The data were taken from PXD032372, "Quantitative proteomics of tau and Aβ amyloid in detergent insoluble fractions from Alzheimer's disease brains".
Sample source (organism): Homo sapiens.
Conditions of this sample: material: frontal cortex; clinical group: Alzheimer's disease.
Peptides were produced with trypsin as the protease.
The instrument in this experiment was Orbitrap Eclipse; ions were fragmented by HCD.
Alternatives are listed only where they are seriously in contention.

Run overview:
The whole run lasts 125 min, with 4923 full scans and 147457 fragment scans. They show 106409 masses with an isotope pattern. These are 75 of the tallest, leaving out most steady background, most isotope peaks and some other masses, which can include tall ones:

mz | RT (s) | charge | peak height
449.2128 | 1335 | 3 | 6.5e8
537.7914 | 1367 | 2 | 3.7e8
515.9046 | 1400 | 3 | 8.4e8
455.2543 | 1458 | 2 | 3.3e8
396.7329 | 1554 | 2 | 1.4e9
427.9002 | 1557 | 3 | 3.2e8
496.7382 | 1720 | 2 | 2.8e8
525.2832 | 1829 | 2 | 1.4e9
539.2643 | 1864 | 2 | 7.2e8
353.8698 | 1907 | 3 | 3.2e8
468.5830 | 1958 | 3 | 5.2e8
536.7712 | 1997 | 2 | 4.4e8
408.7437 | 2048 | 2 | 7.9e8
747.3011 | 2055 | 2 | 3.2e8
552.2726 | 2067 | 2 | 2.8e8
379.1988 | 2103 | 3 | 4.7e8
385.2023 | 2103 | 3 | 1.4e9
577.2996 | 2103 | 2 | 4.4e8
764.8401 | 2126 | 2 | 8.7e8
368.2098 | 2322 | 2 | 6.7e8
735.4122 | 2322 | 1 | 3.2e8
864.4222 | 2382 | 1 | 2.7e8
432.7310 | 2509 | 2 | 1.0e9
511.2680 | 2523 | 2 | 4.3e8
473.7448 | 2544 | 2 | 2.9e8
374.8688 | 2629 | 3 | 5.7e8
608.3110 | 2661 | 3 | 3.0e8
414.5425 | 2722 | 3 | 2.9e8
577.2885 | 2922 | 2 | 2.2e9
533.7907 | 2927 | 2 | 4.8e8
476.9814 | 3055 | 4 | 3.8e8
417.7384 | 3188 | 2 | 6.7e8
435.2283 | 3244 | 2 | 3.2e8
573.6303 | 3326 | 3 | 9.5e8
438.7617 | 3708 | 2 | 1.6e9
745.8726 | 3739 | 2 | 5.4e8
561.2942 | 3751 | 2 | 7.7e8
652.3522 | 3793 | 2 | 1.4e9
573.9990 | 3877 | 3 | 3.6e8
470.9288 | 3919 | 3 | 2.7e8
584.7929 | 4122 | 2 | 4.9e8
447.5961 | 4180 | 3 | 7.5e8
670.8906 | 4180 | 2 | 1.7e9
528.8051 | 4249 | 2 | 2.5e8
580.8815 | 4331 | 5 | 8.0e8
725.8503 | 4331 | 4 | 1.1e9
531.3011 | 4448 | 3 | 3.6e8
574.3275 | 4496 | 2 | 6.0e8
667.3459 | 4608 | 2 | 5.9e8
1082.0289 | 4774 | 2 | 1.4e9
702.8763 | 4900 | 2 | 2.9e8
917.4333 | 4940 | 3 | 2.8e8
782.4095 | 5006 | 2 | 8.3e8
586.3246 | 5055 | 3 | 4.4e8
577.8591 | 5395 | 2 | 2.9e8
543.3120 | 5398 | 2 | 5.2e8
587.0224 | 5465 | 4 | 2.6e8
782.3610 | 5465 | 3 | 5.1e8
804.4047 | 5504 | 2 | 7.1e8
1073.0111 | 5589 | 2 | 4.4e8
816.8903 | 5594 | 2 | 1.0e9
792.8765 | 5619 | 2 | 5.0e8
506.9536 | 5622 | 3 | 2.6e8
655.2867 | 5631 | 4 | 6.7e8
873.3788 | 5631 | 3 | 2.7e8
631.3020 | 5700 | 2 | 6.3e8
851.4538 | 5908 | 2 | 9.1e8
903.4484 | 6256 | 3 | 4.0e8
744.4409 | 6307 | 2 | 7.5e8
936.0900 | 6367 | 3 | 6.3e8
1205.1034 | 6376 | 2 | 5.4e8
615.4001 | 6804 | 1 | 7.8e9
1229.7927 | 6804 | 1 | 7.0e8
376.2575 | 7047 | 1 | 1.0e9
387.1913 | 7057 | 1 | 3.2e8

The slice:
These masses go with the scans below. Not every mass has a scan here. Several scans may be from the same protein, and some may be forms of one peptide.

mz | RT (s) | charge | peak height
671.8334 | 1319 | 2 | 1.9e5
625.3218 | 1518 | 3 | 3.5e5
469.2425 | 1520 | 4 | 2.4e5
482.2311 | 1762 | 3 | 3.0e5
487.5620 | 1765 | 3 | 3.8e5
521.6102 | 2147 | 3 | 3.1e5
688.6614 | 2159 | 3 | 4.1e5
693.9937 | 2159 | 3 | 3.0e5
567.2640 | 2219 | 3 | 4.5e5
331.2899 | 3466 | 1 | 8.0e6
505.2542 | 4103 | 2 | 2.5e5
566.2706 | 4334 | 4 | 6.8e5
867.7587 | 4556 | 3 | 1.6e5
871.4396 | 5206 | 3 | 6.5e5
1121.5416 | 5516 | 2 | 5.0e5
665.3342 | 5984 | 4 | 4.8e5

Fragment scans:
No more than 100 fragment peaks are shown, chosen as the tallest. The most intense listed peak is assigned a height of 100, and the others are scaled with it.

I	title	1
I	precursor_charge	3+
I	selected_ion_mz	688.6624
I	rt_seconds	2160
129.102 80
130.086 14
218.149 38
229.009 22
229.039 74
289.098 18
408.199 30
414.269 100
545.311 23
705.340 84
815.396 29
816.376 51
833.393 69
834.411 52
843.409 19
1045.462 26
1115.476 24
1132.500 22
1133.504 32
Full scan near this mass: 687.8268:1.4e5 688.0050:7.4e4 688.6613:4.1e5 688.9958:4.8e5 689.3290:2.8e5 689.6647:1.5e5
Assignments: 129.102 [y1-H2O], 130.086 [y1-NH3], 218.149 [y2], 414.269 [y4], 545.311 [y5], 705.340 [y6], 816.376 [y7-NH3], 833.393 [y7], 843.409 [b7], 1045.462 [b9], 1115.476 [b10-NH3], 1132.500 [b10]
Top candidate: VKTEQQESDSVQC(cam)MPVAK
Chance of being right: 90%
Source protein: Nucleus accumbens-associated protein 1 (NACC1, Q96RE7)

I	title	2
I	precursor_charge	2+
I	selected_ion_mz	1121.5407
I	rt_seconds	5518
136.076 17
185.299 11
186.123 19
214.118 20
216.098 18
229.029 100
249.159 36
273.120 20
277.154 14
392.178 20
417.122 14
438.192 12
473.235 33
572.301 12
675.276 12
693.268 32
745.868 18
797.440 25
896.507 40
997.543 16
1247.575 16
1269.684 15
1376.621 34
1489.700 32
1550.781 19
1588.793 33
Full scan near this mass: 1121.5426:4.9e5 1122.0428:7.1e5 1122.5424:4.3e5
Assignments: 136.076 [immonium Y], 249.159 [a2], 273.120 [GTN internal], 277.154 [b2], 392.178 [b3], 417.122 [DEGD internal], 693.268 [b6], 1247.575 [b11], 1376.621 [b12], 1489.700 [b13], 1588.793 [b14]
Top candidate: LYDEGDPSEKLELVTGTNVY
Chance of being right: 90%
Source protein: Nucleus accumbens-associated protein 1 (NACC1, Q96RE7)

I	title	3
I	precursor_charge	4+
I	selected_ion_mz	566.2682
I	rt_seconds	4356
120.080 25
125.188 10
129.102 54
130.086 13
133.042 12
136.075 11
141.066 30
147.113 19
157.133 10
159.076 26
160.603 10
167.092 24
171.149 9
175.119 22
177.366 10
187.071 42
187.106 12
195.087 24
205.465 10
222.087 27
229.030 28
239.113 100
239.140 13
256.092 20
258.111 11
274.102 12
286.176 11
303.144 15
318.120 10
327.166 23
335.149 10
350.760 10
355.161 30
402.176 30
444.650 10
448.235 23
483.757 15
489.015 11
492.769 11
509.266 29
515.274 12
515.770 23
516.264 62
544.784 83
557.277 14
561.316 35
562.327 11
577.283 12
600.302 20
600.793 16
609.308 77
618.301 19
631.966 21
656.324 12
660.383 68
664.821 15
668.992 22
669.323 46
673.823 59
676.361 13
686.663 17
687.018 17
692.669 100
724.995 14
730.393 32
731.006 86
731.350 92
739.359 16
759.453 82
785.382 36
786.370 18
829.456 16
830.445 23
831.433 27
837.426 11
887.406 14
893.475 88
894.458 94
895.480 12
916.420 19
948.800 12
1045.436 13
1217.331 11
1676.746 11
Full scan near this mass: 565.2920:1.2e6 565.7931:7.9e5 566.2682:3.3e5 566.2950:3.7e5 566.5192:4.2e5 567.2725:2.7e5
Assignments: 133.042 [immonium C(cam)], 159.076 [a2], 175.119 [y1], 187.071 [b2], 258.111 [b3], 318.120 [y2-NH3], 335.149 [y2], 448.235 [y3], 509.266 [y8++], 544.784 [y9++], 577.283 [y4], 600.302 [y10-H2O++], 600.793 [y10-NH3++], 609.308 [y10++], 664.821 [y11-H2O++], 668.992 [y16+++], 669.323 [y16+++ isotope], 673.823 [y11++], 692.669 [y17+++], 731.006 [y18+++], 739.359 [y12++], 785.382 [b7], 916.420 [b8]
Top candidate: ADALREEMEEAANRVEIC(cam)R
Chance of being right: 99%
Source protein: Rho GTPase-activating protein 44 (ARHGAP44, Q17R89)
Likely co-fragmented peptide: ADSVVVLLC(cam)R, 2+, precursor 566.31. Ions: 274.102 [b3], 561.316 [y4], 660.383 [y5], 759.453 [y6]

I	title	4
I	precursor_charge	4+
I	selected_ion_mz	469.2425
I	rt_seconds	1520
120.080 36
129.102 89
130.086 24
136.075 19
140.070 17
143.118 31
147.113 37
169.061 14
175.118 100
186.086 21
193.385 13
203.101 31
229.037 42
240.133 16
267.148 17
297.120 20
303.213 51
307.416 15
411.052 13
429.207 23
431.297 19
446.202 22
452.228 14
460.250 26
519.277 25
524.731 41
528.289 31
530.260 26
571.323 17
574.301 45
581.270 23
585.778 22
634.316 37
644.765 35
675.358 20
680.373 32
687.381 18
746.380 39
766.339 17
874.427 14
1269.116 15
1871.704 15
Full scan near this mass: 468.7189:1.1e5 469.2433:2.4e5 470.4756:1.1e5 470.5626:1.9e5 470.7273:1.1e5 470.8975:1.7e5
Assignments: 175.118 [y1], 303.213 [y2], 429.207 [y8-NH3++], 446.202 [LTAC(cam) internal], 530.260 [y10++], 574.301 [b5], 585.778 [y11-NH3++], 687.381 [b6], 746.380 [y7], 874.427 [y8]
Top candidate: KLTAC(cam)LQGQQGAEADKR
Chance of being right: 90%
Source protein: Rho GTPase-activating protein 44 (ARHGAP44, Q17R89)

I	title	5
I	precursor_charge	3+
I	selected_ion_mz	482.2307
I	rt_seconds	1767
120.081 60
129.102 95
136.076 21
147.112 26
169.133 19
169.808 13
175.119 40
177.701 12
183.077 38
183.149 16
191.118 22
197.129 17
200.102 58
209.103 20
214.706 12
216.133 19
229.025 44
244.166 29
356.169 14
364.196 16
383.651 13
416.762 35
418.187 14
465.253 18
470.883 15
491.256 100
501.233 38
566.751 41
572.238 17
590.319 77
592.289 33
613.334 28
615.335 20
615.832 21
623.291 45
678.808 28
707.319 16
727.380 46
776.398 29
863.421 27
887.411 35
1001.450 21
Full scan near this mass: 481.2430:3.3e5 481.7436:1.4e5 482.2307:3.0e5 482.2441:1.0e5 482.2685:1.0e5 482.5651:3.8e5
Assignments: 175.119 [y1], 183.077 [b2-NH3], 200.102 [b2], 364.196 [y7++], 491.256 [y5], 501.233 [y9++], 566.751 [y10++], 590.319 [y6], 623.291 [y11++], 678.808 [y12-NH3++], 727.380 [y7], 887.411 [y8], 1001.450 [y9]
Top candidate: AQLMNC(cam)HVSAGTR
Chance of being right: 99%
Source protein: Nucleus accumbens-associated protein 1 (NACC1, Q96RE7)

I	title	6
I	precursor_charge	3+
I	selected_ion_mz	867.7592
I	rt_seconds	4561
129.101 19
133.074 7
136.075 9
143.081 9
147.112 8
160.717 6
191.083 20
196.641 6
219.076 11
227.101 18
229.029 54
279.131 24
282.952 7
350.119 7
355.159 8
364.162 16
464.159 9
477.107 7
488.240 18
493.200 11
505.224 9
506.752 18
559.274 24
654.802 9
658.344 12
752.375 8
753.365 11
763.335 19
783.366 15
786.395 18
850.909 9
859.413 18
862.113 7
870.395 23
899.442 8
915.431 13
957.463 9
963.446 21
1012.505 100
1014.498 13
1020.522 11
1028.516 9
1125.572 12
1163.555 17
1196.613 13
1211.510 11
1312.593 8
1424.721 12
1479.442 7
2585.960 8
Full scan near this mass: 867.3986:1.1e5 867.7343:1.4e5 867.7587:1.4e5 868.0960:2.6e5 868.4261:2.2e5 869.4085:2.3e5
Assignments: 191.083 [a2], 219.076 [b2], 227.101 [PE internal], 350.119 [b3], 355.159 [PEQ internal], 464.159 [b4], 488.240 [y4], 506.752 [y9++], 559.274 [y5], 658.344 [y6], 786.395 [y7], 915.431 [y8], 963.446 [b18-H2O++], 1012.505 [y9], 1125.572 [y10], 1196.613 [y11], 1424.721 [y13]
Top candidate: SMMNVGQTAEKVEALPEQVAPESR
Chance of being right: 90%
Source protein: Nucleus accumbens-associated protein 1 (NACC1, Q96RE7)

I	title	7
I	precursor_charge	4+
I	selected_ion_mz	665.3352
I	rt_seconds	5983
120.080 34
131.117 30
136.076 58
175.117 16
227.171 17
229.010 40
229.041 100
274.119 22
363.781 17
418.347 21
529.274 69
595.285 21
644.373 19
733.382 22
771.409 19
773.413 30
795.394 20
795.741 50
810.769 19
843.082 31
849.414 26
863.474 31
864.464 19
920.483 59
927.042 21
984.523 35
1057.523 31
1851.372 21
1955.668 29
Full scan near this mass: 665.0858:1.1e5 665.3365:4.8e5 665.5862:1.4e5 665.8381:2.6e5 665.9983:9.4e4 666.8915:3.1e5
Assignments: 120.080 [immonium F], 175.117 [y1], 274.119 [b2], 529.274 [y8++], 644.373 [y5], 733.382 [y18+++], 773.413 [y6], 795.394 [y20+++], 920.483 [y7], 984.523 [y16++], 1057.523 [y8]
Top candidate: LC(cam)GETEDKLAQELIHFELQVER at M+1
Chance of being right: 90%
Source protein: Rho GTPase-activating protein 44 (ARHGAP44, Q17R89)

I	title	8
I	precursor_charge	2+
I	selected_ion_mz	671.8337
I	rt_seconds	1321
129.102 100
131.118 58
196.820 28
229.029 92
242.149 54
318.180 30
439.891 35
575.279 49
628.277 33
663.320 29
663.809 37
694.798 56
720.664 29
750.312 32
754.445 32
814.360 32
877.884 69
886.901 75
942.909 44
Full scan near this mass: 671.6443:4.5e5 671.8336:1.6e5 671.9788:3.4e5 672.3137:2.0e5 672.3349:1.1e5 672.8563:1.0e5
Assignments: no ion series assigned
Top candidate: no peptide assigned

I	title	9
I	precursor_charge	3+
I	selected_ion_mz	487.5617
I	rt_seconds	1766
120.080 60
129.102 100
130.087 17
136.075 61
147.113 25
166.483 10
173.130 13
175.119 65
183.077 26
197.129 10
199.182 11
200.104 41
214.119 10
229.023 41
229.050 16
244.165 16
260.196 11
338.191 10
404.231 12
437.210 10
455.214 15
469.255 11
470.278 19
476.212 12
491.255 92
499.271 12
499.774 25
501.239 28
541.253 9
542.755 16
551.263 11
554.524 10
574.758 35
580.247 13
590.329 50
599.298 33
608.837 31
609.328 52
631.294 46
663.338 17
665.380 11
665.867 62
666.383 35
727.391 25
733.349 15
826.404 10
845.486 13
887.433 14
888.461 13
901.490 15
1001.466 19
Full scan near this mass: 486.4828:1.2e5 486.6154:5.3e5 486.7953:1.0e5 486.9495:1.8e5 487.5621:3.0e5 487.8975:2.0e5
Against scan 5, this peptide measures about 15.99 Da heavier. Recurring here: that scan's b2, y1, y5, y6, y7, y9 and y9++. Shifted by that mass, divided by the ion's charge: scan 5's y10++ to 574.758, y11++ to 631.294.
Assignments: 175.119 [y1], 183.077 [b2-NH3], 200.104 [b2], 404.231 [y4], 491.255 [y5], 501.239 [y9++], 542.755 [y10-CH4SO++], 574.758 [y10++], 590.329 [y6], 599.298 [y11-CH4SO++], 631.294 [y11++], 727.391 [y7], 887.433 [y8], 1001.466 [y9]
Top candidate: AQLM(ox)NC(cam)HVSAGTR
Chance of being right: 99%
Source protein: Nucleus accumbens-associated protein 1 (NACC1, Q96RE7)

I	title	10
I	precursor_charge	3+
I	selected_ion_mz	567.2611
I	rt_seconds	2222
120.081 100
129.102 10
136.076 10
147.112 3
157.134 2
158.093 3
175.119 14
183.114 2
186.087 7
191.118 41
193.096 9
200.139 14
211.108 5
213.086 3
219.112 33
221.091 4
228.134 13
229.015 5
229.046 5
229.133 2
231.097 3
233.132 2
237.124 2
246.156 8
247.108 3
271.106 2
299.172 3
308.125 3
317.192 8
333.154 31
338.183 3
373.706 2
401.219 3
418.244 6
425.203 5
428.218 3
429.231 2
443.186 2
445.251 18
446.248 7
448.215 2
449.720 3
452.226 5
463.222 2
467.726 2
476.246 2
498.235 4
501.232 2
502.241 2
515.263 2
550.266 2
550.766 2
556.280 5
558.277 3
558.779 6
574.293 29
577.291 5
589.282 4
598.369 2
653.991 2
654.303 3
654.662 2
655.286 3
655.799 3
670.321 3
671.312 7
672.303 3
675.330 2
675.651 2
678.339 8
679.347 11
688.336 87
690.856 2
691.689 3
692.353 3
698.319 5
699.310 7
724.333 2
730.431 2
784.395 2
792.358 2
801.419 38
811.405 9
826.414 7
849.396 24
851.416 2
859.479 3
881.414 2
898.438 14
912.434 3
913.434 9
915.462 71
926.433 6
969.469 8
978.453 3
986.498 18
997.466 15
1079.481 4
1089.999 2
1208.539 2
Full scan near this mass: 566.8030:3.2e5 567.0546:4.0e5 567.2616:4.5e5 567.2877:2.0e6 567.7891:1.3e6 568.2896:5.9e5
Assignments: 136.076 [immonium Y], 158.093 [y1-NH3], 175.119 [y1], 200.139 [a2], 211.108 [b2-NH3], 228.134 [b2], 338.183 [y2], 425.203 [y6++], 452.226 [y3], 589.282 [y4], 655.286 [y10++], 849.396 [y6], 978.453 [y7], 1079.481 [y8], 1208.539 [y9]
Top candidate: VQYTETEPYHNYR
Chance of being right: 90%
Source protein: Zinc finger CCCH domain-containing protein 18 (ZC3H18, Q86VM9)
Likely co-fragmented peptide: FANLNEQAAR, 2+, precursor 567.29. Ions: 219.112 [b2], 246.156 [y2], 317.192 [y3], 333.154 [b3], 445.251 [y4], 574.293 [y5], 688.336 [y6], 801.419 [y7], 915.462 [y8], 986.498 [y9]

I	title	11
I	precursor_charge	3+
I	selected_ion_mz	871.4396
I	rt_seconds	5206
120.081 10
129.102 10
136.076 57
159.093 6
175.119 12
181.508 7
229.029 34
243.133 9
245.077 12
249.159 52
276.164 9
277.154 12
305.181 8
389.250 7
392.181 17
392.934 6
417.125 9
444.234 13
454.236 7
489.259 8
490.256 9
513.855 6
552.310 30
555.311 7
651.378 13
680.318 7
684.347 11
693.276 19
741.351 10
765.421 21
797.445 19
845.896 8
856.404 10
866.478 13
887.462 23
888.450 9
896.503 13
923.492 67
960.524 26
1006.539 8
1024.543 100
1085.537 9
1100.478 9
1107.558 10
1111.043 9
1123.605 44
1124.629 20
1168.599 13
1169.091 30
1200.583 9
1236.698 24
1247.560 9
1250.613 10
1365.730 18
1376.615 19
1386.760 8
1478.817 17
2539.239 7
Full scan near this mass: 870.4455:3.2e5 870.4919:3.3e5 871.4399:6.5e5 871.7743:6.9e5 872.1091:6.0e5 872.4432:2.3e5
Relative to scan 2, this peptide measures about 370.23 Da heavier. Shared peaks include that scan's b2, b3, b6, b11 and b12.
Assignments: 136.076 [immonium Y], 175.119 [y1], 243.133 [LE internal], 245.077 [DE internal], 249.159 [a2], 276.164 [y2], 277.154 [b2], 389.250 [y3], 392.181 [b3], 417.125 [DEGD internal], 552.310 [y4], 555.311 [PSEKL internal], 651.378 [y5], 693.276 [b6], 765.421 [y6], 866.478 [y7], 923.492 [y8], 960.524 [y17++], 1006.539 [y9-H2O], 1024.543 [y9], 1123.605 [y10], 1168.599 [y21++], 1169.091 [b21++], 1236.698 [y11], 1247.560 [b11], 1365.730 [y12], 1376.615 [b12], 1478.817 [y13]
Top candidate: LYDEGDPSEKLELVTGTNVYITR
Chance of being right: 99%
Source protein: Nucleus accumbens-associated protein 1 (NACC1, Q96RE7)

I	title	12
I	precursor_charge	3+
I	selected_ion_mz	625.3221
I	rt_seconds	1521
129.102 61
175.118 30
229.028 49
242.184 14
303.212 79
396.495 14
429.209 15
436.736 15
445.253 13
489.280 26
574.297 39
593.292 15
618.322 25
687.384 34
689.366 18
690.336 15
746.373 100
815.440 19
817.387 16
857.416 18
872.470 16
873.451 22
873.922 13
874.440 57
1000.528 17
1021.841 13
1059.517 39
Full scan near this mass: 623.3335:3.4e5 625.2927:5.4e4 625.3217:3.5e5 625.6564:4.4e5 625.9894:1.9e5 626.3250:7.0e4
Same neutral mass as scan 4, at another charge and at about the same time. The peaks in common include that scan's b5, b6, y1, y2, y7 and y8.
Assignments: 175.118 [y1], 242.184 [b2], 303.212 [y2], 429.209 [y8-NH3++], 436.736 [b8++], 489.280 [y4], 574.297 [b5], 618.322 [y5], 687.384 [b6], 689.366 [y6], 746.373 [y7], 815.440 [b7], 857.416 [y8-NH3], 872.470 [b8], 873.451 [y16++], 874.440 [y8], 1000.528 [b9], 1059.517 [y10]
Top candidate: KLTAC(cam)LQGQQGAEADKR
Chance of being right: 99%
Source protein: Rho GTPase-activating protein 44 (ARHGAP44, Q17R89)

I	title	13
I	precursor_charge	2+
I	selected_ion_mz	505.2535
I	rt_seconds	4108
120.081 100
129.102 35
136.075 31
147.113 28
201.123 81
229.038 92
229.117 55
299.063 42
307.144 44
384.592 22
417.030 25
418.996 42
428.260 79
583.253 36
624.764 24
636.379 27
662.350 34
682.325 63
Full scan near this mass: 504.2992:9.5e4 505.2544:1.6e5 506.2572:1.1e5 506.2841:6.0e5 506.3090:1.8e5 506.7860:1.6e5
Assignments: 120.081 [immonium F], 129.102 [y1-H2O], 147.113 [y1], 201.123 [a2], 229.117 [b2], 307.144 [y2], 583.253 [y4], 682.325 [y5]
Top candidate: DLVVFEC(cam)K
Chance of being right: 99%
Source protein: RAS guanyl-releasing protein 1 (RASGRP1, O95267)

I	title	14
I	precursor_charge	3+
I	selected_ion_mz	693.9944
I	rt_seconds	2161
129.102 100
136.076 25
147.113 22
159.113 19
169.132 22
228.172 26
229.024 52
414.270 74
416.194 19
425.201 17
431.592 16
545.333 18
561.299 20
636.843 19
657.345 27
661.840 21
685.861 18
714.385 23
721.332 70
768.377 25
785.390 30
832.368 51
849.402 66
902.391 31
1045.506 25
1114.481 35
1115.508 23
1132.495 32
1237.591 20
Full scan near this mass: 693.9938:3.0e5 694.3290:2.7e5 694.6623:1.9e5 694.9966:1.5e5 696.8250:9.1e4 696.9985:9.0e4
Against scan 1, the neutral mass is about 16.00 Da heavier. Recurring here: that scan's b10 and y4. Shifted by that mass: that scan's y5 to 561.299, y6 to 721.332, y7 to 849.402.
Assignments: 129.102 [y1-H2O], 147.113 [y1], 159.113 [y3++], 228.172 [b2], 414.270 [y4], 425.201 [y7++], 561.299 [y5], 714.385 [b6], 721.332 [y6], 832.368 [y7-NH3], 849.402 [y7], 1114.481 [b10-H2O], 1132.495 [b10]
Top candidate: VKTEQQESDSVQC(cam)M(ox)PVAK
Chance of being right: 99%
Source protein: Nucleus accumbens-associated protein 1 (NACC1, Q96RE7)

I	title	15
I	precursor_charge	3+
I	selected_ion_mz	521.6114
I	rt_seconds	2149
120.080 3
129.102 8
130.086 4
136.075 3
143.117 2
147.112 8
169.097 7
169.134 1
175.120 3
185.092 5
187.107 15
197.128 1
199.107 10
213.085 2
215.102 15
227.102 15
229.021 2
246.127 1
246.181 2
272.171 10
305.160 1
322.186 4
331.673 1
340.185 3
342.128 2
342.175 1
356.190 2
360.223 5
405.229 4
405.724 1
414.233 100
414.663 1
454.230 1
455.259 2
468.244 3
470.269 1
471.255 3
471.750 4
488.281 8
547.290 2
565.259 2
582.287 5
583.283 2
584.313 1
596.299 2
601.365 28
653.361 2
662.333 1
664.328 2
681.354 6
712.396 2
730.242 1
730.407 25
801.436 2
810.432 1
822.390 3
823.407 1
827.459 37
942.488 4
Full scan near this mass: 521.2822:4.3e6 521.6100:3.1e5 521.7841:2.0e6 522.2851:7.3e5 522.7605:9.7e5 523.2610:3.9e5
Assignments: no ion series assigned
Top candidate: unassigned

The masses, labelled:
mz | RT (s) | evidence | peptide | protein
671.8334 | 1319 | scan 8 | unassigned | -
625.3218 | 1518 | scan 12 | KLTAC(cam)LQGQQGAEADKR | ARHGAP44
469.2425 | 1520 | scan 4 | KLTAC(cam)LQGQQGAEADKR | ARHGAP44
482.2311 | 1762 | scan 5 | AQLMNC(cam)HVSAGTR | NACC1
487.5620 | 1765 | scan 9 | AQLM(ox)NC(cam)HVSAGTR | NACC1
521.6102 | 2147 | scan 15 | unassigned | -
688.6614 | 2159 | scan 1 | VKTEQQESDSVQC(cam)MPVAK | NACC1
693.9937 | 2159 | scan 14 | VKTEQQESDSVQC(cam)M(ox)PVAK | NACC1
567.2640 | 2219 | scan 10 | VQYTETEPYHNYR | ZC3H18
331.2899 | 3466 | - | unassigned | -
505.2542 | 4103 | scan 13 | DLVVFEC(cam)K | RASGRP1
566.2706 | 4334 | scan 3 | ADALREEMEEAANRVEIC(cam)R | ARHGAP44
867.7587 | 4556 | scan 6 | SMMNVGQTAEKVEALPEQVAPESR | NACC1
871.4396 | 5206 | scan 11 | LYDEGDPSEKLELVTGTNVYITR | NACC1
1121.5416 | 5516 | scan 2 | LYDEGDPSEKLELVTGTNVY | NACC1
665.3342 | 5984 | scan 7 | LC(cam)GETEDKLAQELIHFELQVER at M+1 | ARHGAP44

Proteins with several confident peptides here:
- Scans 1, 2, 5, 6, 9, 11 and 14: 5 peptides of Nucleus accumbens-associated protein 1 (NACC1, Q96RE7). These scans cover residues 166-183, 308-331 and 359-394 of its 527 residues.
- Scans 3, 4, 7 and 12: 3 peptides of Rho GTPase-activating protein 44 (ARHGAP44, Q17R89). These scans cover residues 49-65, 97-118 and 176-194 of its 818 residues.